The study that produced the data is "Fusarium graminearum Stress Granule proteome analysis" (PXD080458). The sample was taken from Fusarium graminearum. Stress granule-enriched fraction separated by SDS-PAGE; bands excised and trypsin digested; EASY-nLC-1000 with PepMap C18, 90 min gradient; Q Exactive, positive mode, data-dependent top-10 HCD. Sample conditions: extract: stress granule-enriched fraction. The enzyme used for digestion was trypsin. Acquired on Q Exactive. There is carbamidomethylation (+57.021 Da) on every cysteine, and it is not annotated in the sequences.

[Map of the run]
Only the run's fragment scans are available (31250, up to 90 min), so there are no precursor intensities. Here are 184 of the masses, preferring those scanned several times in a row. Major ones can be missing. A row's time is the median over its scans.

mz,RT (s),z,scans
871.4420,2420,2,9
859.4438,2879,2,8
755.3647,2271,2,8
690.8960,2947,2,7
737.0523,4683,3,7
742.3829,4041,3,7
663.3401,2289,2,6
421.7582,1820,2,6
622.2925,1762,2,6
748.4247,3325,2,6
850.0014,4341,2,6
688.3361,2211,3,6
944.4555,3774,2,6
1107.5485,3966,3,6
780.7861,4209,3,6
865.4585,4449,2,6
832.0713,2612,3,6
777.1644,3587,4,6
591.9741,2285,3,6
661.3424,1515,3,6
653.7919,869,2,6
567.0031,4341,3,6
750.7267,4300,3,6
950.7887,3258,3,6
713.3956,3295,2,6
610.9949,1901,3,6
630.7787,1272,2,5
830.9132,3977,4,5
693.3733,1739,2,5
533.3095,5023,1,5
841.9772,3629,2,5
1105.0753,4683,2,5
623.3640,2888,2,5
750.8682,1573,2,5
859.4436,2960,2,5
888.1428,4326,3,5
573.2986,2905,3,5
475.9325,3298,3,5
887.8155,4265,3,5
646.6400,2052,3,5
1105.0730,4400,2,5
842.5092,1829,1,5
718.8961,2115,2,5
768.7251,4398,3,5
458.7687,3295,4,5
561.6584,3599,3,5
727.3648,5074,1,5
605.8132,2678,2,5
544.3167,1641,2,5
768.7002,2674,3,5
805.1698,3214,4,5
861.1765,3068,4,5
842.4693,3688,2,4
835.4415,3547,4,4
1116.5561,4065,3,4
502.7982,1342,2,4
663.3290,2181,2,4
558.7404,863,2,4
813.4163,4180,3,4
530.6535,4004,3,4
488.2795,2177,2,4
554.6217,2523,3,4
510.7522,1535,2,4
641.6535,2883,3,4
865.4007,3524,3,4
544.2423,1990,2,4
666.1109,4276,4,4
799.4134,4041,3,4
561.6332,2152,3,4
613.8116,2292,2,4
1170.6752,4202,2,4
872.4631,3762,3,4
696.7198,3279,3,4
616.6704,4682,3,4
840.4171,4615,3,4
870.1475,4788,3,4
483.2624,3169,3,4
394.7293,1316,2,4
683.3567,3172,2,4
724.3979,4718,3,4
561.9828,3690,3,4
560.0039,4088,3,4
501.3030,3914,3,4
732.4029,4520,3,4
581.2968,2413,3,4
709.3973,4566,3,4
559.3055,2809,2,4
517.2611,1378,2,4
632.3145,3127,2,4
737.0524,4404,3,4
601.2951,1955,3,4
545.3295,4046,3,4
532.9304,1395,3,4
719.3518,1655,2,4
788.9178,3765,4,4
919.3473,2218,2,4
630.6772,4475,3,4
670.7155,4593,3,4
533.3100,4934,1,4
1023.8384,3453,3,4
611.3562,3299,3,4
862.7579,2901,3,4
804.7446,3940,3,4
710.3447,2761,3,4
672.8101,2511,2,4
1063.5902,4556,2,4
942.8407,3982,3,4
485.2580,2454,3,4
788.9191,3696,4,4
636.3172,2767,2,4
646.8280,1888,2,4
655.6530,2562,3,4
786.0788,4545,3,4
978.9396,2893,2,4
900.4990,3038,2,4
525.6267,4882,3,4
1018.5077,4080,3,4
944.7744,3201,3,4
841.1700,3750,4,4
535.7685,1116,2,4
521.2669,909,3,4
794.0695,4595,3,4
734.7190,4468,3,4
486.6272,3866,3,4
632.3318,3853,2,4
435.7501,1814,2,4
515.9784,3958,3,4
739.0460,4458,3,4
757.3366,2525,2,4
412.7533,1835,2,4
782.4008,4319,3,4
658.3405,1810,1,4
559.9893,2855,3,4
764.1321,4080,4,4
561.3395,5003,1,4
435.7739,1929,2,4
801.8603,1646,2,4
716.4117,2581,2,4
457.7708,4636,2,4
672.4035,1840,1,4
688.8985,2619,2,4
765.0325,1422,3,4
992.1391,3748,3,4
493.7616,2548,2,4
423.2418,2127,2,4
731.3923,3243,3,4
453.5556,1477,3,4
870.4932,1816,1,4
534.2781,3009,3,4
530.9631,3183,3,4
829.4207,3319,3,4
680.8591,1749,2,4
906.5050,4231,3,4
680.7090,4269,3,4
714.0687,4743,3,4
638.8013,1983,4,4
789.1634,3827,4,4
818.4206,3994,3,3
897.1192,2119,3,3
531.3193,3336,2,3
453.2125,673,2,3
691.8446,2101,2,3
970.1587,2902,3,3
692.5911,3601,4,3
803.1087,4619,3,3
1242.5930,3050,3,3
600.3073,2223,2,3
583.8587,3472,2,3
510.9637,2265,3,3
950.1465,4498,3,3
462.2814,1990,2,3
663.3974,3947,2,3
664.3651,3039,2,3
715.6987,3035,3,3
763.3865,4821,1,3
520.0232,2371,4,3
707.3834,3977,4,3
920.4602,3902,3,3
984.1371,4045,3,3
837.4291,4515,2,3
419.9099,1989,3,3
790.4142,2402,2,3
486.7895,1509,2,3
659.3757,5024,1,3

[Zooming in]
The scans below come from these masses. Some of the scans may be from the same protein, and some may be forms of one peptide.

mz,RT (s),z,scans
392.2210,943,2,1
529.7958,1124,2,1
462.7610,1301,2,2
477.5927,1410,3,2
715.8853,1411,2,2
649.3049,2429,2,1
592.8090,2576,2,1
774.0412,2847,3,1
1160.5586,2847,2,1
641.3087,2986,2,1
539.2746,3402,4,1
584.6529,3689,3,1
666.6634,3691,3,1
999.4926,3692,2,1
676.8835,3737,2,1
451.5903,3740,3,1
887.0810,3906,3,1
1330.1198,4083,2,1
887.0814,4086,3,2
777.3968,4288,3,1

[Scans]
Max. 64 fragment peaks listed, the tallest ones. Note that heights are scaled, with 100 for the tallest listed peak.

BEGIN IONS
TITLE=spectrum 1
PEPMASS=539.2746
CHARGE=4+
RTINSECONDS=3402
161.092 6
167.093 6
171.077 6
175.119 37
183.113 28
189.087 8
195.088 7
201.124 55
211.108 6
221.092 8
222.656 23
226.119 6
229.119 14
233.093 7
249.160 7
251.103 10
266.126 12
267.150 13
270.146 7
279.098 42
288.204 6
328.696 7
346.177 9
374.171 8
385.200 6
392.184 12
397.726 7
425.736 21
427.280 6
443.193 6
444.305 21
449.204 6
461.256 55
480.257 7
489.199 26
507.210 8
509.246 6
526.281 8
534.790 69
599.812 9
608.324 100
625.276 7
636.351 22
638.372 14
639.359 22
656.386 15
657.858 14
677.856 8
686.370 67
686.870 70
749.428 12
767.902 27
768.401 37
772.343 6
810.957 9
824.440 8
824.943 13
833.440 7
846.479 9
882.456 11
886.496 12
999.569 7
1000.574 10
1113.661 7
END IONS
Call: EVYDLYGVFFAGHPDLRR
Confidence in the match: confident
Ion assignments:
167.093 internal GH-CO
175.119 y1
195.088 internal GH
201.124 a2
211.108 b2-H2O
221.092 internal YG
222.656 y3²⁺
229.119 b2
251.103 internal YD-CO
266.126 internal AGH
279.098 internal YD
328.696 y5²⁺
374.171 b3-H2O
392.184 b3
425.736 y7²⁺
427.280 y3-NH3
444.305 y3
449.204 internal DLYG
461.256 y8²⁺
489.199 b4-H2O
507.210 b4
526.281 y9-NH3²⁺
534.790 y9²⁺
599.812 y10-NH3²⁺
608.324 y10²⁺
638.372 y5-H2O
639.359 y5-NH3
656.386 y5
657.858 y11²⁺
677.856 y12-NH3²⁺
686.370 y12²⁺
686.870 y12²⁺ M+1
767.902 y13²⁺
768.401 y13²⁺ M+1
824.440 y14²⁺
824.943 y14²⁺ M+1
833.440 y7-NH3
Likely interfering peptide: STVATALEQHLLHLGVAAYR [z=4] - b2 189.087, y4 480.257, y6 636.351, y7 749.428, y8 886.496, y9 999.569

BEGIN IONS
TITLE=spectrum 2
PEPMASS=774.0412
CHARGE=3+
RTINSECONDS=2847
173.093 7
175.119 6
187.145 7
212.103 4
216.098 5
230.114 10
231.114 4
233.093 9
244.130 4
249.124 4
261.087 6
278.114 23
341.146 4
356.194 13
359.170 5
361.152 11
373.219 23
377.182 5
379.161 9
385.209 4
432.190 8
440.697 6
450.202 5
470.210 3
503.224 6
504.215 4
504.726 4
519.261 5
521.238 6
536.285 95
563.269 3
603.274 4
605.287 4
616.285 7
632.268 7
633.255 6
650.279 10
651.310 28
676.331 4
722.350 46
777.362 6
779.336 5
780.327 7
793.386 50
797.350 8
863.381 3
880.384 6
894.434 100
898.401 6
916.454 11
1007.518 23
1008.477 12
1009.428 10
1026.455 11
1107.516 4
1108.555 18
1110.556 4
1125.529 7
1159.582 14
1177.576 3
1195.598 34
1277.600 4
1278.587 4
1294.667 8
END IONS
Call: YNTAAEFTQVSTITAADYPTR
Confidence in the match: confident
Ion assignments:
173.093 internal TA
175.119 y1
212.103 internal TQ-H2O
216.098 internal NT
230.114 internal TQ
231.114 internal FT-H2O
244.130 internal TAA
249.124 internal FT
261.087 b2-NH3
278.114 b2
356.194 y3-NH3
359.170 internal FTQ-H2O
361.152 b3-H2O
373.219 y3
377.182 internal FTQ
379.161 b3
432.190 b4-H2O
450.202 b4
503.224 b5-H2O
504.215 b5-NH3
519.261 y4-NH3
521.238 b5
536.285 y4
632.268 b6-H2O
633.255 b6-NH3
650.279 b6
651.310 y5
722.350 y6
779.336 b7-H2O
780.327 b7-NH3
793.386 y7
797.350 b7
880.384 b8-H2O
894.434 y8
898.401 b8
1007.518 y9
1009.428 b9-NH3
1026.455 b9
1107.516 b10-H2O
1125.529 b10
1195.598 y11
1294.667 y12

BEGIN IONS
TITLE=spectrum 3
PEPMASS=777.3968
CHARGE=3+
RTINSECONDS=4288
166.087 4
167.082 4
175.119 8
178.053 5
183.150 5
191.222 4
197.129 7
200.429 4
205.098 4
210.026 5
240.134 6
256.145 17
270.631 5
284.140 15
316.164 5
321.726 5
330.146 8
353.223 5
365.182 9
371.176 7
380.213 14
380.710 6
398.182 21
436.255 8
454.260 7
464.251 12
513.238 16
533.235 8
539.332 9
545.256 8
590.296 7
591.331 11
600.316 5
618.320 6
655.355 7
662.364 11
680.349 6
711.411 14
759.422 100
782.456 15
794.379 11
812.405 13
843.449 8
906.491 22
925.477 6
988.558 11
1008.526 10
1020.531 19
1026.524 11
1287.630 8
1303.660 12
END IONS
Call: EPVGVCGIITPWNFPAAMITR as its M+1 isotope
Confidence in the match: possible
Lower-ranked matches: EPVGVCGLITPWNFPAAMITR as its M+1 isotope, possible
Mass alone cannot separate the I and L versions.
Ion assignments (top candidate):
175.119 y1
197.129 internal PV
240.134 internal PAA
256.145 internal PW-CO
284.140 internal PW
316.164 internal FPA
365.182 b4-H2O
371.176 internal PAAM
380.213 y7²⁺
398.182 internal PWN
464.251 b5-H2O
591.331 y5
662.364 y6
759.422 y7
794.379 b8-H2O
812.405 b8
906.491 y8
925.477 b9
1008.526 b10-H2O
1020.531 y9
1026.524 b10
1303.660 y11

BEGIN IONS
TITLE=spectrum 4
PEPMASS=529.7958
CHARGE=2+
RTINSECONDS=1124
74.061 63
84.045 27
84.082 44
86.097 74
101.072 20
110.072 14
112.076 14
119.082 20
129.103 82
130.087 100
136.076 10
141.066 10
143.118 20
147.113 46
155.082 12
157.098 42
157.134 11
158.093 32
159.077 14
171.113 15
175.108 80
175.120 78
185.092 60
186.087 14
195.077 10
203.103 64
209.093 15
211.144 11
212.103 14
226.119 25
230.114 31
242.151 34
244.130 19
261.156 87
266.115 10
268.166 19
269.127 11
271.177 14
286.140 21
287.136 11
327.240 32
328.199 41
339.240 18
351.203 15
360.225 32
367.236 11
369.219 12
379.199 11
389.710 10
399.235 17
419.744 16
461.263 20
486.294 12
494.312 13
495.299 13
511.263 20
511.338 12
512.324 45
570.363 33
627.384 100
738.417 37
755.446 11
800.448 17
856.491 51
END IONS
Call: TTTQGPLVNK
Confidence in the match: confident
Ion assignments:
74.061 a1
84.045 Q-NH3 immonium
84.082 K-NH3 immonium
86.097 L/I immonium
101.072 Q immonium
129.103 y1-H2O
130.087 y1-NH3
147.113 y1
155.082 internal GP
158.093 internal QG-CO
175.108 a2
185.092 b2-H2O
186.087 internal QG
203.103 b2
211.144 internal PL
212.103 internal TQ-H2O
230.114 internal TQ
244.130 y2-NH3
261.156 y2
268.166 internal GPL
269.127 internal TQG-H2O
286.140 b3-H2O
287.136 internal TQG
360.225 y3
367.236 internal GPLV
419.744 y8-H2O²⁺
570.363 y5
627.384 y6
738.417 y7-NH3
755.446 y7
856.491 y8

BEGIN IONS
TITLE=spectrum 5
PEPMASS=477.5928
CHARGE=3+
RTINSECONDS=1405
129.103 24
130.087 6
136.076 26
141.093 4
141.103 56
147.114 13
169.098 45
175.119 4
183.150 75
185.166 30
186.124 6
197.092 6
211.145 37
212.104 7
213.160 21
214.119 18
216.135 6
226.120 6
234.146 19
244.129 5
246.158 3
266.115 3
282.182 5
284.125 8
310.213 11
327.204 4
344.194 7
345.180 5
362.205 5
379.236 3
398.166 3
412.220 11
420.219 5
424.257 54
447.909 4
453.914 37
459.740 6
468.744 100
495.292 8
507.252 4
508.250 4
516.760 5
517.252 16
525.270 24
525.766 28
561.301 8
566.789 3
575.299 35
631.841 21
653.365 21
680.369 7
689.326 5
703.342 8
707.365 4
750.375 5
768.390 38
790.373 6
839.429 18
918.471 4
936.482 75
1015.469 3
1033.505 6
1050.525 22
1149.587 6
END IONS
Call: APIVNPADKYQSK
Confidence in the match: confident
Ion assignments:
129.103 y1-H2O
130.087 y1-NH3
136.076 Y immonium
141.103 a2
147.114 y1
169.098 b2
183.150 internal PI-CO
185.166 internal IV-CO
186.124 internal VN-CO
211.145 internal PI
212.104 internal NP
213.160 internal IV
214.119 internal VN
216.135 y2-H2O
234.146 y2
244.129 internal DK
282.182 b3
284.125 internal PAD
310.213 internal PIV
327.204 internal IVN
344.194 y3-H2O
345.180 y3-NH3
362.205 y3
398.166 internal NPAD
412.220 internal PADK
420.219 y7²⁺
424.257 internal PIVN
453.914 y12³⁺
459.740 y8-H2O²⁺
468.744 y8²⁺
495.292 b5
507.252 y4-H2O
516.760 y9-H2O²⁺
517.252 y9-NH3²⁺
525.270 y4
525.766 y9²⁺
566.789 y10-NH3²⁺
575.299 y10²⁺
631.841 y11²⁺
653.365 y5
680.369 y12²⁺
703.342 internal PADKYQ
750.375 y6-H2O
768.390 y6
839.429 y7
918.471 y8-H2O
936.482 y8
1033.505 y9-NH3
1050.525 y9
1149.587 y10

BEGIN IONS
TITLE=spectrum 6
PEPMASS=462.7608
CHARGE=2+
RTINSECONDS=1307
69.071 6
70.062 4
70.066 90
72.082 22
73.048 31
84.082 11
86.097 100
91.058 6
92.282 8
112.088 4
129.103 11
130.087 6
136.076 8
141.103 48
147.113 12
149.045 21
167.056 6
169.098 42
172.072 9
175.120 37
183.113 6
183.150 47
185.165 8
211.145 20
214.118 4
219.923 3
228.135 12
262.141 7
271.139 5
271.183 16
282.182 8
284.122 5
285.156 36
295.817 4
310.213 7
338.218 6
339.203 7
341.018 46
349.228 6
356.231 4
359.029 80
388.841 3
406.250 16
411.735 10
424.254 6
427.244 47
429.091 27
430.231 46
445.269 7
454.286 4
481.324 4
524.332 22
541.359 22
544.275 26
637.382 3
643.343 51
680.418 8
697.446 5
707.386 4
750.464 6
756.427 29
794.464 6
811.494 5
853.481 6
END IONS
Compared with scan 5, the neutral mass is about 506.25 Da lighter. The peaks in common include that scan's b2, b3 and y1. Moved by the same mass, divided by the ion's charge: scan 5's y6 to 262.141 (y2 here), y8 to 430.231 (y4 here), y9 to 544.275 (y5 here), y10 to 643.343 (y6 here), y12²⁺ to 427.244 (y8²⁺ here).
Call: APIVNPADK
Confidence in the match: confident
Ion assignments:
70.066 P immonium
72.082 V immonium
84.082 K-NH3 immonium
86.097 L/I immonium
129.103 y1-H2O
130.087 y1-NH3
141.103 a2
147.113 y1
169.098 b2
183.150 internal PI-CO
211.145 internal PI
214.118 internal VN
262.141 y2
282.182 b3
310.213 internal PIV
424.254 internal PIVN
427.244 y8²⁺
430.231 y4
544.275 y5
643.343 y6
756.427 y7
853.481 y8

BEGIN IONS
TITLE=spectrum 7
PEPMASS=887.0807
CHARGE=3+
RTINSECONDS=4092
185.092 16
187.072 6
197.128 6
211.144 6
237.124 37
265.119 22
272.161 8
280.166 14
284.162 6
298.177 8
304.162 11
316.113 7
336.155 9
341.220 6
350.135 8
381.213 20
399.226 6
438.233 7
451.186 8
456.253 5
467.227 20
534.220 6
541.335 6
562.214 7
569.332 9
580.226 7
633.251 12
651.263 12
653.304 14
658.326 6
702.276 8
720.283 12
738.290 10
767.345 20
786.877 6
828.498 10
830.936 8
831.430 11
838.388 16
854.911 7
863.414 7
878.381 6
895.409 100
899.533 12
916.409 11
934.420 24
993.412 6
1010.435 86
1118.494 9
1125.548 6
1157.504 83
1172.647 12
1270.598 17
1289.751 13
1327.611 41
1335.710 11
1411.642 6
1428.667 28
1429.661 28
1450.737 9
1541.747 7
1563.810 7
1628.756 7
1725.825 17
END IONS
Call: TYADEASPVPSITGLFDGANWYER
Confidence in the match: confident
Ion assignments:
185.092 internal SP
187.072 internal AD
197.128 internal PV
237.124 a2
265.119 b2
272.161 internal ITG
280.166 internal PSI-H2O
284.162 internal SPV
298.177 internal PSI
304.162 y2
316.113 internal ADE
336.155 b3
350.135 internal YAD
381.213 internal SPVP
399.226 internal PSIT
451.186 b4
467.227 y3
562.214 b5-H2O
569.332 internal PSITGL
580.226 b5
633.251 b6-H2O
651.263 b6
653.304 y4
720.283 b7-H2O
738.290 b7
767.345 y5
838.388 y6
854.911 y15-NH3²⁺
863.414 y15²⁺
878.381 y7-NH3
895.409 y7
916.409 b9-H2O
934.420 b9
993.412 y8-NH3
1010.435 y8
1118.494 b11
1157.504 y9
1270.598 y10
1327.611 y11
1411.642 y12-NH3
1428.667 y12
1429.661 y12 M+1
1541.747 y13
1628.756 y14
1725.825 y15
Likely interfering peptide: IPLDYSWAQELGLIR [z=2] - b2 211.144, y7 828.498, y8 899.533, y10 1172.647, y11 1335.710, y12 1450.737

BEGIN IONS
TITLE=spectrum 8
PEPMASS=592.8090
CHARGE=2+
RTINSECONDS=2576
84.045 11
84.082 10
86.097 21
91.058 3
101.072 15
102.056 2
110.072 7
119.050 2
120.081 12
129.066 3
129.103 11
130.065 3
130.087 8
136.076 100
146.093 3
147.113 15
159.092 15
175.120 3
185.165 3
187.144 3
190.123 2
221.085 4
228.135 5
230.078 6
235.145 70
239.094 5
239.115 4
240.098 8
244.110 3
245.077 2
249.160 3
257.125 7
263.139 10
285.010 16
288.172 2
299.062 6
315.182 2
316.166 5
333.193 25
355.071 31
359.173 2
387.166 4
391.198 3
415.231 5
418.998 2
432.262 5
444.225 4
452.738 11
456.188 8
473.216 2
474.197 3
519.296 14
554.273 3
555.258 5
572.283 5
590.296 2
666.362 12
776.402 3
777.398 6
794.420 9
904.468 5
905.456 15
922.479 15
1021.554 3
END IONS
Call: YVQQFSVWK
Confidence in the match: confident
Ion assignments:
84.045 Q-NH3 immonium
84.082 K-NH3 immonium
101.072 Q immonium
120.081 F immonium
129.103 y1-H2O
130.087 y1-NH3
136.076 Y immonium
147.113 y1
159.092 W immonium
228.135 internal VQ
235.145 a2
257.125 internal QQ
263.139 b2
315.182 y2-H2O
316.166 y2-NH3
333.193 y2
391.198 b3
415.231 y3-NH3
432.262 y3
452.738 y7-H2O²⁺
519.296 y4
666.362 y5
777.398 y6-NH3
794.420 y6
904.468 y7-H2O
905.456 y7-NH3
922.479 y7
1021.554 y8

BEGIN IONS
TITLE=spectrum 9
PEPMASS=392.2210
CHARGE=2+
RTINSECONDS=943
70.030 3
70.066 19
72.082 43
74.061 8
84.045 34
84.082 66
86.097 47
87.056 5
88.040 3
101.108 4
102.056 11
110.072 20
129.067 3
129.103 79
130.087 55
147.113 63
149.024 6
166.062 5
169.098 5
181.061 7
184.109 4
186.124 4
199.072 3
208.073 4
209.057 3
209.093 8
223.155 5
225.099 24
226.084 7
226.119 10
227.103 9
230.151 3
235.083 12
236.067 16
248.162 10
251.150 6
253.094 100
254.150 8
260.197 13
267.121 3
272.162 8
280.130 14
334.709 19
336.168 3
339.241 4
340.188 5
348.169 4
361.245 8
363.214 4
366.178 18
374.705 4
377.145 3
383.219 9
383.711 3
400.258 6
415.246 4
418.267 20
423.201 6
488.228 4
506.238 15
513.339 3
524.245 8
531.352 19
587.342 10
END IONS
Call: DHIGTLK
Confidence in the match: confident
Ion assignments:
74.061 T immonium
84.082 K-NH3 immonium
86.097 L/I immonium
88.040 a1
101.108 K immonium
110.072 H immonium
129.103 y1-H2O
130.087 y1-NH3
147.113 y1
223.155 internal HI-CO
225.099 a2
235.083 b2-H2O
251.150 internal HI
253.094 b2
254.150 internal IGT-H2O
260.197 y2
272.162 internal IGT
334.709 y6²⁺
348.169 b3-H2O
361.245 y3
366.178 b3
383.219 precursor-H2O²⁺
383.711 precursor-NH3²⁺
400.258 y4-H2O
418.267 y4
423.201 b4
506.238 b5-H2O
513.339 y5-H2O
524.245 b5
531.352 y5

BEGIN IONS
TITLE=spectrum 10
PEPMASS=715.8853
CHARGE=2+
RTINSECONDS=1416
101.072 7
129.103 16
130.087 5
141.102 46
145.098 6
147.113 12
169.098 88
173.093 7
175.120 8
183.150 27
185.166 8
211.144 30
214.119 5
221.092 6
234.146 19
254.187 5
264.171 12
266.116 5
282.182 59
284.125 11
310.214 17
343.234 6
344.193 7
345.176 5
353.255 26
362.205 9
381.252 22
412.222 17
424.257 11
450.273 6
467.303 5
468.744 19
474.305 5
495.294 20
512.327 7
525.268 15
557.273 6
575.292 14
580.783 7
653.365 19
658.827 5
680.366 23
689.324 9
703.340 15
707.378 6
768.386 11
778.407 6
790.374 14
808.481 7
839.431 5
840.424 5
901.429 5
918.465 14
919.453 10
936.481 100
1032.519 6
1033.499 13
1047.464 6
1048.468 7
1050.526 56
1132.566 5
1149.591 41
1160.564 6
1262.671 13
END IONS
The same neutral mass as scan 5, at another charge and at about the same time. Shared peaks include that scan's y5, y6, y7, y8, y8²⁺, y9, y10 and y12²⁺.
Call: APIVNPADKYQSK
Confidence in the match: confident
Ion assignments:
101.072 Q immonium
129.103 y1-H2O
130.087 y1-NH3
141.102 a2
147.113 y1
169.098 b2
183.150 internal PI-CO
211.144 internal PI
214.119 internal VN
234.146 y2
254.187 a3
264.171 b3-H2O
282.182 b3
284.125 internal PAD
310.214 internal PIV
344.193 y3-H2O
345.176 y3-NH3
353.255 a4
362.205 y3
381.252 b4
412.222 internal PADK
424.257 internal PIVN
467.303 a5
468.744 y8²⁺
495.294 b5
525.268 y4
653.365 y5
680.366 y12²⁺
703.340 internal PADKYQ
707.378 precursor-NH3²⁺
768.386 y6
778.407 b8
839.431 y7
918.465 y8-H2O
919.453 y8-NH3
936.481 y8
1032.519 y9-H2O
1033.499 y9-NH3
1050.526 y9
1132.566 y10-NH3
1149.591 y10
1262.671 y11

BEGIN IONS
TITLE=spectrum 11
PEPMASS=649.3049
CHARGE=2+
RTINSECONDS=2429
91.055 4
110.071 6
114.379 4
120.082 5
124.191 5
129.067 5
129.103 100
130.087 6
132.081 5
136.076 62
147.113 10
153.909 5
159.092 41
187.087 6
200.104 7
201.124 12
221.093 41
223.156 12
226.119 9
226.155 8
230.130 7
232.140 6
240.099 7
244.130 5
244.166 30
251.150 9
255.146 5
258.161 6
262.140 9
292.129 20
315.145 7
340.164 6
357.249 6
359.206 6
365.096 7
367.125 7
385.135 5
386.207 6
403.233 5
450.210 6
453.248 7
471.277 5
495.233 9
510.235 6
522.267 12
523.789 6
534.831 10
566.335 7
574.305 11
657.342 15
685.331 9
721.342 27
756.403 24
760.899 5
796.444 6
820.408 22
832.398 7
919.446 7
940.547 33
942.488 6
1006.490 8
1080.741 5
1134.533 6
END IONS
Call: YGAWVM[+15.9949]GCLPK
Confidence in the match: confident
Ion assignments:
129.103 y1-H2O
130.087 y1-NH3
136.076 Y immonium
147.113 y1
159.092 W immonium
221.093 b2
226.155 y2-H2O
244.166 y2
292.129 b3
315.145 internal GAW
357.249 y3
365.096 internal M[+15.9949]GC
495.233 y8-NH3²⁺
574.305 y5
657.342 y6-CH4SO
721.342 y6
820.408 y7
942.488 y8-CH4SO
1006.490 y8

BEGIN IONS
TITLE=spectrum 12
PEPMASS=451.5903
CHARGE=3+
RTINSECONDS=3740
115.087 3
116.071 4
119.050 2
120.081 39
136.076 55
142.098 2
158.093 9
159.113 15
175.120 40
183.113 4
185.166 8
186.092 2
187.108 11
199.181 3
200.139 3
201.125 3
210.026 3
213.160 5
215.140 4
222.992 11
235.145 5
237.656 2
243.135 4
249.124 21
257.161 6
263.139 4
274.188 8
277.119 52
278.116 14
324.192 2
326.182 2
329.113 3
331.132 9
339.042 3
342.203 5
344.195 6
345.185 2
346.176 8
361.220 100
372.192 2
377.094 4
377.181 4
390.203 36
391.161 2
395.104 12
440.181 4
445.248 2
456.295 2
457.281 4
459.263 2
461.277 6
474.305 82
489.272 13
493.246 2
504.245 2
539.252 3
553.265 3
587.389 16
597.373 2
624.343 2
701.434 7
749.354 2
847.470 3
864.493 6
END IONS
Call: FEIVYNLLSVR
Confidence in the match: confident
Ion assignments:
120.081 F immonium
136.076 Y immonium
158.093 y1-NH3
159.113 internal SV-CO
175.120 y1
183.113 internal LS-H2O
185.166 internal IV-CO
187.108 internal SV
201.125 internal LS
213.160 internal IV
215.140 internal EI-CO
235.145 internal VY-CO
237.656 y4²⁺
243.135 internal EI
249.124 a2
257.161 y2-NH3
263.139 internal VY
274.188 y2
277.119 b2
278.116 internal YN
324.192 internal EIV-H2O
342.203 internal EIV
344.195 y3-NH3
361.220 y3
372.192 b3-H2O
377.181 internal VYN
390.203 b3
456.295 y4-H2O
457.281 y4-NH3
461.277 a4
474.305 y4
489.272 b4
587.389 y5
701.434 y6
749.354 b6-NH3
847.470 y7-NH3
864.493 y7

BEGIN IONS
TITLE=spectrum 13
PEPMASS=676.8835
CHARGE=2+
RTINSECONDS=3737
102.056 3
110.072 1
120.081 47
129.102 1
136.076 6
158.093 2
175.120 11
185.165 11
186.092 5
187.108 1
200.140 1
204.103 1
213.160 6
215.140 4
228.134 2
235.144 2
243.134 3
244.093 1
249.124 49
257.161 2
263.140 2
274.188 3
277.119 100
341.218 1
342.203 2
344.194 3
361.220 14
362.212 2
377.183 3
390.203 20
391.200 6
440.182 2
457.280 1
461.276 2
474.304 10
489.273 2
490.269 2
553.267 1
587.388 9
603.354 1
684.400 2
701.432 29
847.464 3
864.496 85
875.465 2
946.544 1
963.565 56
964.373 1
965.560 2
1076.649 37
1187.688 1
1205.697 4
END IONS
The same neutral mass as scan 12, in a different charge state and at about the same time. The peaks in common include that scan's b4, y1, y2, y3, y4, y5, y6 and y7.
Call: FEIVYNLLSVR
Confidence in the match: confident
Ion assignments:
102.056 E immonium
120.081 F immonium
136.076 Y immonium
158.093 y1-NH3
175.120 y1
185.165 internal IV-CO
187.108 internal SV
200.140 internal NL-CO
213.160 internal IV
215.140 internal EI-CO
228.134 internal NL
235.144 internal VY-CO
243.134 internal EI
249.124 a2
257.161 y2-NH3
263.140 internal VY
274.188 y2
277.119 b2
341.218 internal NLL
342.203 internal EIV
344.194 y3-NH3
361.220 y3
362.212 a3
377.183 internal VYN
390.203 b3
391.200 internal YNL
457.280 y4-NH3
461.276 a4
474.304 y4
489.273 b4
490.269 internal IVYN
587.388 y5
603.354 y10²⁺
684.400 y6-NH3
701.432 y6
847.464 y7-NH3
864.496 y7
946.544 y8-NH3
963.565 y8
1076.649 y9
1187.688 y10-H2O
1205.697 y10

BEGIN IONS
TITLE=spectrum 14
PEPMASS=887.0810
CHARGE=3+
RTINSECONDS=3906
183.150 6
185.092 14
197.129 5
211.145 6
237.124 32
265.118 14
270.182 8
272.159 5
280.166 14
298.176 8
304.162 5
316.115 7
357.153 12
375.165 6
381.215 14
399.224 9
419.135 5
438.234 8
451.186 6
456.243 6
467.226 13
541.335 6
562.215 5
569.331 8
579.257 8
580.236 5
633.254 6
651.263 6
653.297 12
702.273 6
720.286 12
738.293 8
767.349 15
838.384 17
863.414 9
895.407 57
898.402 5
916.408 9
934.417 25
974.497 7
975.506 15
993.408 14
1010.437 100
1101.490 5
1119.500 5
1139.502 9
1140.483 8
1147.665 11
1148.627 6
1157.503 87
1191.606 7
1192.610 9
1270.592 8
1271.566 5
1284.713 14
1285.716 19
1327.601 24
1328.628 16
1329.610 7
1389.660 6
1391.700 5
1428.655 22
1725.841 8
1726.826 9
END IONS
The same precursor as scan 7, but 3 min earlier. The peaks in common include scan 7's y7, y8, y9, y10, y11, y12, y15 and y15²⁺.
Call: TYADEASPVPSITGLFDGANWYER
Confidence in the match: confident
Ion assignments:
185.092 internal SP
197.129 internal PV
237.124 a2
265.118 b2
272.159 internal ITG
280.166 internal PSI-H2O
298.176 internal PSI
304.162 y2
316.115 internal ADE
375.165 y5-H2O²⁺
381.215 internal SPVP
399.224 internal PSIT
451.186 b4
456.243 internal PSITG
467.226 y3
562.215 b5-H2O
569.331 internal PSITGL
579.257 y9²⁺
580.236 b5
633.254 b6-H2O
651.263 b6
653.297 y4
720.286 b7-H2O
738.293 b7
767.349 y5
838.384 y6
863.414 y15²⁺
895.407 y7
916.408 b9-H2O
934.417 b9
993.408 y8-NH3
1010.437 y8
1139.502 y9-H2O
1140.483 y9-NH3
1157.503 y9
1270.592 y10
1327.601 y11
1389.660 b14
1428.655 y12
1725.841 y15

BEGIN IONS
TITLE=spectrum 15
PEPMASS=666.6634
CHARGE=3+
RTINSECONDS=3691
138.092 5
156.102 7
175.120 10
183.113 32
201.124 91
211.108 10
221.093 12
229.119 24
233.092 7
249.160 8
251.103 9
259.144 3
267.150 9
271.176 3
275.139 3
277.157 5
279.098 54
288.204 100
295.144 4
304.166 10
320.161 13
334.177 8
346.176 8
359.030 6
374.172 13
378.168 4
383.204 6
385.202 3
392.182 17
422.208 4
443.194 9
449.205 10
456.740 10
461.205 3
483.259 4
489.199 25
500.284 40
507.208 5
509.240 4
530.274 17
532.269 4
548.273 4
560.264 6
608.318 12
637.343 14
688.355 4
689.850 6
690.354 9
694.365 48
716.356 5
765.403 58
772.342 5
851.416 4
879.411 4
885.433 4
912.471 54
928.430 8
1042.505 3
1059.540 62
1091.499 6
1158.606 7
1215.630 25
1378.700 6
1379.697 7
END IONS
Compared with scan 1, the neutral mass is about 156.10 Da lighter. The peaks in common include that scan's b2, b3, b4 and y1. Shifted by that mass, divided by the ion's charge: scan 1's y3 to 288.204 (y2 here), y5 to 500.284 (y4 here), y8²⁺ to 383.204 (y7²⁺ here), y9²⁺ to 456.740 (y8²⁺ here), y10²⁺ to 530.274 (y9²⁺ here).
Call: EVYDLYGVFFAGHPDLR
Confidence in the match: confident
Ion assignments:
175.120 y1
201.124 a2
211.108 b2-H2O
221.093 internal YG
229.119 b2
249.160 internal LY-CO
251.103 internal YD-CO
267.150 internal FF-CO
271.176 y2-NH3
277.157 internal LY
279.098 internal YD
288.204 y2
295.144 internal FF
304.166 internal GVF
320.161 internal YGV
334.177 internal LYG
374.172 b3-H2O
378.168 internal VYD
383.204 y7²⁺
392.182 b3
449.205 internal DLYG
456.740 y8²⁺
483.259 y4-NH3
489.199 b4-H2O
500.284 y4
507.208 b4
530.274 y9²⁺
608.318 y11²⁺
637.343 y5
689.850 y12²⁺
690.354 y12²⁺ M+1
694.365 y6
765.403 y7
885.433 y15²⁺
912.471 y8
1042.505 y9-NH3
1059.540 y9
1158.606 y10
1215.630 y11
1378.700 y12
1379.697 y12 M+1

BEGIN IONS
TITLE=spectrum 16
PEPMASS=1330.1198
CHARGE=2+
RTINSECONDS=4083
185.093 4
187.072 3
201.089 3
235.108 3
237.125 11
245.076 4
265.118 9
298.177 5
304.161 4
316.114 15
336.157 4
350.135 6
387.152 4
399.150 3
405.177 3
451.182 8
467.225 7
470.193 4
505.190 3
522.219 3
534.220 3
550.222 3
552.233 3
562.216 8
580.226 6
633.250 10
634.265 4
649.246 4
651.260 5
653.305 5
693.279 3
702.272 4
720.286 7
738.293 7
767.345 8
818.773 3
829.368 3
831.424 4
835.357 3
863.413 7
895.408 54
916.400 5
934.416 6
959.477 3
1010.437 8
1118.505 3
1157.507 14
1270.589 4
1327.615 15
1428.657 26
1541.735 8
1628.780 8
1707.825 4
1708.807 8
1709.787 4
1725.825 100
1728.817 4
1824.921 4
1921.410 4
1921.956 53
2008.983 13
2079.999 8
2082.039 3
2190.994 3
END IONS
The same neutral mass as scan 14, at another charge, but 3 min later. The peaks in common include that scan's y7, y8, y9, y10, y11, y12, y15 and y15²⁺.
Call: TYADEASPVPSITGLFDGANWYER
Confidence in the match: confident
Ion assignments:
185.093 internal SP
187.072 internal AD
201.089 internal EA
235.108 internal YA
237.125 a2
245.076 internal DE
265.118 b2
298.177 internal PSI
304.161 y2
316.114 internal ADE
336.157 b3
350.135 internal YAD
387.152 internal ADEA
451.182 b4
467.225 y3
552.233 a5
562.216 b5-H2O
580.226 b5
633.250 b6-H2O
651.260 b6
653.305 y4
720.286 b7-H2O
738.293 b7
767.345 y5
835.357 b8
863.413 y15²⁺
895.408 y7
916.400 b9-H2O
934.416 b9
1010.437 y8
1118.505 b11
1157.507 y9
1270.589 y10
1327.615 y11
1428.657 y12
1541.735 y13
1628.780 y14
1707.825 y15-H2O
1708.807 y15-NH3
1725.825 y15
1824.921 y16
1921.956 y17
2008.983 y18
2079.999 y19

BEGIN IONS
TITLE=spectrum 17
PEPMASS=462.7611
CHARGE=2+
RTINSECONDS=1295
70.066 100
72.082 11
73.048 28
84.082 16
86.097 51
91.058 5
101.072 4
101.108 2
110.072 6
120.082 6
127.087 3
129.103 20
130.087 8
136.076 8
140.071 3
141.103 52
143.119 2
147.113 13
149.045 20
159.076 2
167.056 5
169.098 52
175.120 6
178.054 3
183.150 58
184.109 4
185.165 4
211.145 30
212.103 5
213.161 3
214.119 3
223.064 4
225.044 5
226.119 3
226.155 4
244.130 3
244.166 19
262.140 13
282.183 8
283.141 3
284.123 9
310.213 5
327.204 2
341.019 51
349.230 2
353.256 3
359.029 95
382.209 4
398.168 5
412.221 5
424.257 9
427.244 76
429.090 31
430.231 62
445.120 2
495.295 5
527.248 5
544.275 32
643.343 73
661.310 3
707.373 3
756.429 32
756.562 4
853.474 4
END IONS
The same precursor as scan 6 and at about the same time. Recurring here: scan 6's y1, y2, y4, y5, y6, y7, y8 and y8²⁺.
Call: APIVNPADK
Confidence in the match: confident
Ion assignments:
70.066 P immonium
72.082 V immonium
84.082 K-NH3 immonium
86.097 L/I immonium
101.108 K immonium
129.103 y1-H2O
130.087 y1-NH3
141.103 a2
147.113 y1
169.098 b2
183.150 internal PI-CO
184.109 internal NP-CO
185.165 internal IV-CO
211.145 internal PI
212.103 internal NP
213.161 internal IV
214.119 internal VN
244.130 y2-H2O
262.140 y2
282.183 b3
283.141 internal NPA
284.123 internal PAD
310.213 internal PIV
327.204 internal IVN
382.209 internal VNPA
398.168 internal NPAD
412.221 y4-H2O
424.257 internal PIVN
427.244 y8²⁺
430.231 y4
495.295 b5
527.248 y5-NH3
544.275 y5
643.343 y6
756.429 y7
853.474 y8

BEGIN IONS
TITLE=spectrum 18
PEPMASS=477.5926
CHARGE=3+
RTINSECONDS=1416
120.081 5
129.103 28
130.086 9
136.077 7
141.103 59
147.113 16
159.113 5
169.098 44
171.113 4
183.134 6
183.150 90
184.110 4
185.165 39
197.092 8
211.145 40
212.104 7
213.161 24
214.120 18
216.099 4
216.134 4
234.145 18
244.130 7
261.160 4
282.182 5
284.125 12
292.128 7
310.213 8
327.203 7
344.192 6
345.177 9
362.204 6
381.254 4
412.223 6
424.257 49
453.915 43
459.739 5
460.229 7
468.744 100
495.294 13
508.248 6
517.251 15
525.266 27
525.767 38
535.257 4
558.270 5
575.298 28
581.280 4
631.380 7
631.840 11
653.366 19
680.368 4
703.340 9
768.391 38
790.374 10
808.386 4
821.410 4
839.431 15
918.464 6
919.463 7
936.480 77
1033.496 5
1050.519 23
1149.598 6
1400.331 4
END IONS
Same neutral mass as scan 10, at another charge and at about the same time. Shared peaks include scan 10's y5, y6, y7, y8, y8²⁺, y9, y10 and y12²⁺.
Call: APIVNPADKYQSK
Confidence in the match: confident
Ion assignments:
129.103 y1-H2O
130.086 y1-NH3
136.077 Y immonium
141.103 a2
147.113 y1
169.098 b2
183.150 internal PI-CO
184.110 internal NP-CO
185.165 internal IV-CO
211.145 internal PI
212.104 internal NP
213.161 internal IV
214.120 internal VN
216.099 internal QS
216.134 y2-H2O
234.145 y2
244.130 internal DK
282.182 b3
284.125 internal PAD
292.128 internal YQ
310.213 internal PIV
327.203 internal IVN
344.192 y3-H2O
345.177 y3-NH3
362.204 y3
381.254 b4
412.223 internal PADK
424.257 internal PIVN
453.915 y12³⁺
459.739 y8-H2O²⁺
460.229 y8-NH3²⁺
468.744 y8²⁺
495.294 b5
508.248 y4-NH3
517.251 y9-NH3²⁺
525.266 y4
525.767 y9²⁺
575.298 y10²⁺
631.840 y11²⁺
653.366 y5
680.368 y12²⁺
703.340 internal PADKYQ
768.391 y6
821.410 y7-H2O
839.431 y7
918.464 y8-H2O
919.463 y8-NH3
936.480 y8
1033.496 y9-NH3
1050.519 y9
1149.598 y10

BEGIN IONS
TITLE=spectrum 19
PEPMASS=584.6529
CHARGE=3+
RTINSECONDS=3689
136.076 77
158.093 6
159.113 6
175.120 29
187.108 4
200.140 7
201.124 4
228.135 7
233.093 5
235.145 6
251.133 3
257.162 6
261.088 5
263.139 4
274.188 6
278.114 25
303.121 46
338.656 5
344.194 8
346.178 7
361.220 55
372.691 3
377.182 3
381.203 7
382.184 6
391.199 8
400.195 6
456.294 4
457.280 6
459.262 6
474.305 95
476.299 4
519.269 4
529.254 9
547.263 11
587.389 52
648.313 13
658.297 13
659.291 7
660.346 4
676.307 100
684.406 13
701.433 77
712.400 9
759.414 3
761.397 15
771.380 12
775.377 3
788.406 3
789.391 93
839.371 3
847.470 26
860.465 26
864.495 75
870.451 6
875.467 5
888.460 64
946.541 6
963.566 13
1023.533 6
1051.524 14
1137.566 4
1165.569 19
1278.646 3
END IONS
Relative to scan 13, this peptide measures about 399.18 Da heavier. Shared peaks include scan 13's y1, y2, y3, y4, y5, y6, y7 and y8. Moved by the same mass: scan 13's b2 to 676.307 (b5 here), b3 to 789.391 (b6 here), b4 to 888.460 (b7 here).
Call: ENRFEIVYNLLSVR
Confidence in the match: confident
Ion assignments:
136.076 Y immonium
158.093 y1-NH3
159.113 internal SV-CO
175.120 y1
187.108 internal SV
200.140 internal NL-CO
201.124 internal LS
228.135 internal NL
235.145 internal VY-CO
257.162 y2-NH3
263.139 internal VY
274.188 y2
278.114 internal YN
338.656 b5²⁺
344.194 y3-NH3
361.220 y3
377.182 internal VYN
382.184 b3-H2O
391.199 internal YNL
400.195 b3
456.294 y4-H2O
457.280 y4-NH3
474.305 y4
519.269 a4
529.254 b4-H2O
547.263 b4
587.389 y5
648.313 a5
658.297 b5-H2O
676.307 b5
684.406 y6-NH3
701.433 y6
761.397 a6
771.380 b6-H2O
789.391 b6
847.470 y7-NH3
860.465 a7
864.495 y7
870.451 b7-H2O
888.460 b7
946.541 y8-NH3
963.566 y8
1023.533 a8
1051.524 b8
1137.566 a9
1165.569 b9
1278.646 b10

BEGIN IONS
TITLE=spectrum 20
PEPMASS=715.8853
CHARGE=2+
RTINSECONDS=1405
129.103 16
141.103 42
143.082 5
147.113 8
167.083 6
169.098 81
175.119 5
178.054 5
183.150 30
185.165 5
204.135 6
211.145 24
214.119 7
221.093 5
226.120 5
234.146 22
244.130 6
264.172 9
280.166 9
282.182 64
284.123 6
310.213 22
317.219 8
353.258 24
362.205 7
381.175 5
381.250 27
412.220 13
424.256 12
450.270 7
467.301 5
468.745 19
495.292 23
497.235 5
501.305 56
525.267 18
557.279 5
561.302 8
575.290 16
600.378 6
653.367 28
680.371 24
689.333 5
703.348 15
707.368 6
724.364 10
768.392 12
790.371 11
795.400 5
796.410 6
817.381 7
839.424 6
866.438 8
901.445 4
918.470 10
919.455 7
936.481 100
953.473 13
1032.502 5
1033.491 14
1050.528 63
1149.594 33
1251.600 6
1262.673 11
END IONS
The same precursor as scan 10 and at about the same time. Shared peaks include that scan's y6, y7, y8, y8²⁺, y9, y10, y11 and y12²⁺.
Call: APIVNPADKYQSK
Confidence in the match: confident
Ion assignments:
129.103 y1-H2O
141.103 a2
147.113 y1
169.098 b2
183.150 internal PI-CO
211.145 internal PI
214.119 internal VN
234.146 y2
244.130 internal DK
264.172 b3-H2O
282.182 b3
284.123 internal PAD
310.213 internal PIV
353.258 a4
362.205 y3
381.250 b4
412.220 internal PADK
424.256 internal PIVN
467.301 a5
468.745 y8²⁺
495.292 b5
525.267 y4
653.367 y5
680.371 y12²⁺
707.368 precursor-NH3²⁺
768.392 y6
839.424 y7
918.470 y8-H2O
919.455 y8-NH3
936.481 y8
1033.491 y9-NH3
1050.528 y9
1149.594 y10
1262.673 y11

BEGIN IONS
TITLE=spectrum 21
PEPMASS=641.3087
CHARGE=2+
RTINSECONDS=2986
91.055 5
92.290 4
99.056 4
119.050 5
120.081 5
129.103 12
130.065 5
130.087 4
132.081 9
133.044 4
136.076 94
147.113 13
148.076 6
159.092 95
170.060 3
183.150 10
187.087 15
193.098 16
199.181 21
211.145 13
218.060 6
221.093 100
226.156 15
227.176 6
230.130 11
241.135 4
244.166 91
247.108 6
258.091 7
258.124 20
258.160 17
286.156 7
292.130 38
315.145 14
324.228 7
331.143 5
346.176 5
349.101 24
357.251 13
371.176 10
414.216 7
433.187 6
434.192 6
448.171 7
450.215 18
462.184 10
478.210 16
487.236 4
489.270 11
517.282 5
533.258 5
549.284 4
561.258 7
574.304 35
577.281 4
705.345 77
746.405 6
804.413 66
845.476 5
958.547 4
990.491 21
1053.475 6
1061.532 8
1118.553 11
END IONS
Compared with scan 11, this peptide measures about 15.99 Da lighter. The peaks in common include that scan's b2, b3, y1, y2, y3 and y5. Shifted by that mass: that scan's y6 to 705.345, y7 to 804.413, y8 to 990.491.
Call: YGAWVMGCLPK
Confidence in the match: confident
Ion assignments:
129.103 y1-H2O
130.087 y1-NH3
133.044 C(cam) immonium
136.076 Y immonium
147.113 y1
159.092 W immonium
193.098 a2
218.060 internal GC
221.093 b2
226.156 y2-H2O
230.130 internal AW-CO
244.166 y2
258.124 internal AW
258.160 internal WV-CO
286.156 internal WV
292.130 b3
315.145 internal GAW
331.143 internal GCL
349.101 internal MGC
357.251 y3
371.176 internal CLP
414.216 internal GAWV
448.171 internal VMGC
450.215 a4
462.184 internal MGCL
478.210 b4
487.236 y8-NH3²⁺
517.282 y4
549.284 a5
574.304 y5
577.281 b5
705.345 y6
804.413 y7
990.491 y8
1061.532 y9
1118.553 y10
Likely interfering peptide: PLIIVSGLPTSGK [z=2] - b2 211.145, b3 324.228, y5 489.270, y8 746.405, y9 845.476

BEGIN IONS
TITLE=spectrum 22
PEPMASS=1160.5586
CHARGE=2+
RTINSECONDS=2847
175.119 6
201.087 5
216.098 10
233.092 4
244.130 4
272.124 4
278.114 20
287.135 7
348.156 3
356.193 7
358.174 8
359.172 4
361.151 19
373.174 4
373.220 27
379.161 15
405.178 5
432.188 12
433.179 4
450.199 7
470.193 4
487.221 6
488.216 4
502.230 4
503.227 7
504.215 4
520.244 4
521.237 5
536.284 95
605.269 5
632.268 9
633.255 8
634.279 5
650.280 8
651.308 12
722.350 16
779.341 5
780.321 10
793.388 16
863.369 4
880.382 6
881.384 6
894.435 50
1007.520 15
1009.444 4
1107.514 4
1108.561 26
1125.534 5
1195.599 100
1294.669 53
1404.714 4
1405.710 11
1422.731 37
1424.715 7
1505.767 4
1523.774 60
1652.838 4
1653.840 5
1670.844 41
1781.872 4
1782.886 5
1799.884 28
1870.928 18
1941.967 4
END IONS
The same neutral mass as scan 2, in a different charge state and at about the same time. The peaks in common include that scan's y4, y5, y6, y7, y8, y9, y11 and y12.
Call: YNTAAEFTQVSTITAADYPTR
Confidence in the match: confident
Ion assignments:
175.119 y1
201.087 internal AE
216.098 internal NT
244.130 internal TAA
272.124 internal AAE
278.114 b2
287.135 internal NTA
348.156 internal AEF
356.193 y3-NH3
358.174 internal NTAA
361.151 b3-H2O
373.174 internal TAAE
373.220 y3
379.161 b3
432.188 b4-H2O
450.199 b4
503.227 b5-H2O
504.215 b5-NH3
521.237 b5
536.284 y4
632.268 b6-H2O
633.255 b6-NH3
634.279 y5-NH3
650.280 b6
651.308 y5
722.350 y6
779.341 b7-H2O
780.321 b7-NH3
793.388 y7
880.382 b8-H2O
881.384 b8-H2O M+1
894.435 y8
1007.520 y9
1107.514 b10-H2O
1108.561 y10
1125.534 b10
1195.599 y11
1294.669 y12
1404.714 y13-H2O
1405.710 y13-NH3
1422.731 y13
1505.767 y14-H2O
1523.774 y14
1652.838 y15-H2O
1653.840 y15-H2O M+1
1670.844 y15
1781.872 y16-H2O
1782.886 y16-H2O M+1
1799.884 y16
1870.928 y17
1941.967 y18

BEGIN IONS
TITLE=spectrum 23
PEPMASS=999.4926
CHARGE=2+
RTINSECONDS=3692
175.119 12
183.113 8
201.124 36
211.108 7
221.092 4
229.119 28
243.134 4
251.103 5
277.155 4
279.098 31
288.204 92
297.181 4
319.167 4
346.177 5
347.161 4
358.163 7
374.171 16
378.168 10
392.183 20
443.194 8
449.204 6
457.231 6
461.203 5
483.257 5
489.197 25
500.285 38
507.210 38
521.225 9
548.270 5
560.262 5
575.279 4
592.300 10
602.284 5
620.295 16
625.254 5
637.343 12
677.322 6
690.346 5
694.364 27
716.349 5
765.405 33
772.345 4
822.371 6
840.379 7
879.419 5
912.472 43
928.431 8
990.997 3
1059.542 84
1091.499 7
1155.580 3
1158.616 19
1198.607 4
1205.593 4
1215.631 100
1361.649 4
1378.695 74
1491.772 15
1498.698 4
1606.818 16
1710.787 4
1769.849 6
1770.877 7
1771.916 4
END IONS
Same neutral mass as scan 15, in a different charge state and at about the same time. The peaks in common include that scan's y5, y6, y7, y8, y9, y10, y11 and y12.
Call: EVYDLYGVFFAGHPDLR
Confidence in the match: confident
Ion assignments:
175.119 y1
201.124 a2
211.108 b2-H2O
221.092 internal YG
229.119 b2
251.103 internal YD-CO
277.155 internal LY
279.098 internal YD
288.204 y2
374.171 b3-H2O
378.168 internal VYD
392.183 b3
449.204 internal DLYG
483.257 y4-NH3
489.197 b4-H2O
500.285 y4
507.210 b4
592.300 a5
602.284 b5-H2O
620.295 b5
637.343 y5
694.364 y6
765.405 y7
822.371 b7-H2O
840.379 b7
912.472 y8
1059.542 y9
1158.616 y10
1198.607 y11-NH3
1215.631 y11
1361.649 b12
1378.695 y12
1491.772 y13
1498.698 b13
1606.818 y14
1710.787 b15

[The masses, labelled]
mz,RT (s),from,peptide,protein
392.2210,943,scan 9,DHIGTLK,NADH:ubiquinone oxidoreductase 30kDa subunit domain-containing protein (A0A2H3H451)
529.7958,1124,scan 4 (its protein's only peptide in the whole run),TTTQGPLVNK,"Succinate-semialdehyde dehydrogenase, mitochondrial (A0A2H3GK28) (rests on one peptide)"
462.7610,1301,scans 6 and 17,APIVNPADK,NADH:ubiquinone oxidoreductase 30kDa subunit domain-containing protein (A0A2H3H451)
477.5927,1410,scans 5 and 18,APIVNPADKYQSK,NADH:ubiquinone oxidoreductase 30kDa subunit domain-containing protein (A0A2H3H451)
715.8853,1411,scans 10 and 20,APIVNPADKYQSK,NADH:ubiquinone oxidoreductase 30kDa subunit domain-containing protein (A0A2H3H451)
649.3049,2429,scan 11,YGAWVM[+15.9949]GCLPK,NADH:ubiquinone oxidoreductase 30kDa subunit domain-containing protein (A0A2H3H451)
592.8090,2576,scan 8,YVQQFSVWK,NADH:ubiquinone oxidoreductase 30kDa subunit domain-containing protein (A0A2H3H451)
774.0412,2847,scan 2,YNTAAEFTQVSTITAADYPTR,NADH:ubiquinone oxidoreductase 30kDa subunit domain-containing protein (A0A2H3H451)
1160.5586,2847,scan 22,YNTAAEFTQVSTITAADYPTR,NADH:ubiquinone oxidoreductase 30kDa subunit domain-containing protein (A0A2H3H451)
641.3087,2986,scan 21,YGAWVMGCLPK,NADH:ubiquinone oxidoreductase 30kDa subunit domain-containing protein (A0A2H3H451)
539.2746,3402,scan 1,EVYDLYGVFFAGHPDLRR,NADH:ubiquinone oxidoreductase 30kDa subunit domain-containing protein (A0A2H3H451)
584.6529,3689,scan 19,ENRFEIVYNLLSVR,NADH:ubiquinone oxidoreductase 30kDa subunit domain-containing protein (A0A2H3H451)
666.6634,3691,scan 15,EVYDLYGVFFAGHPDLR,NADH:ubiquinone oxidoreductase 30kDa subunit domain-containing protein (A0A2H3H451)
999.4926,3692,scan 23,EVYDLYGVFFAGHPDLR,NADH:ubiquinone oxidoreductase 30kDa subunit domain-containing protein (A0A2H3H451)
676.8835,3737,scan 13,FEIVYNLLSVR,NADH:ubiquinone oxidoreductase 30kDa subunit domain-containing protein (A0A2H3H451)
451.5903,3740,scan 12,FEIVYNLLSVR,NADH:ubiquinone oxidoreductase 30kDa subunit domain-containing protein (A0A2H3H451)
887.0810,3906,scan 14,TYADEASPVPSITGLFDGANWYER,NADH:ubiquinone oxidoreductase 30kDa subunit domain-containing protein (A0A2H3H451)
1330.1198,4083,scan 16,TYADEASPVPSITGLFDGANWYER,NADH:ubiquinone oxidoreductase 30kDa subunit domain-containing protein (A0A2H3H451)
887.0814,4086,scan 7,TYADEASPVPSITGLFDGANWYER,NADH:ubiquinone oxidoreductase 30kDa subunit domain-containing protein (A0A2H3H451)
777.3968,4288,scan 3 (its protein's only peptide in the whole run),EPVGVCGIITPWNFPAAMITR as its M+1 isotope (I or L uncertain),"Succinate-semialdehyde dehydrogenase, mitochondrial (A0A2H3GK28) (rests on one peptide)"

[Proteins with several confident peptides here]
- Scans 1, 2, 5, 6, 7, 8, 9, 10, 11, 12, 13, 14, 15, 16, 17, 18, 19, 20, 21, 22 and 23: 11 peptides of NADH:ubiquinone oxidoreductase 30kDa subunit domain-containing protein (FUG_LOCUS306178, A0A2H3H451, Gibberella zeae). These scans cover residues 56-75, 82-101, 122-156 and 165-206 of its 290 residues.
- Scans 3 and 4: 2 peptides of Succinate-semialdehyde dehydrogenase, mitochondrial (FUG_LOCUS416585, A0A2H3GK28, Gibberella zeae). These scans cover residues 154-174 and 334-343 of its 494 residues.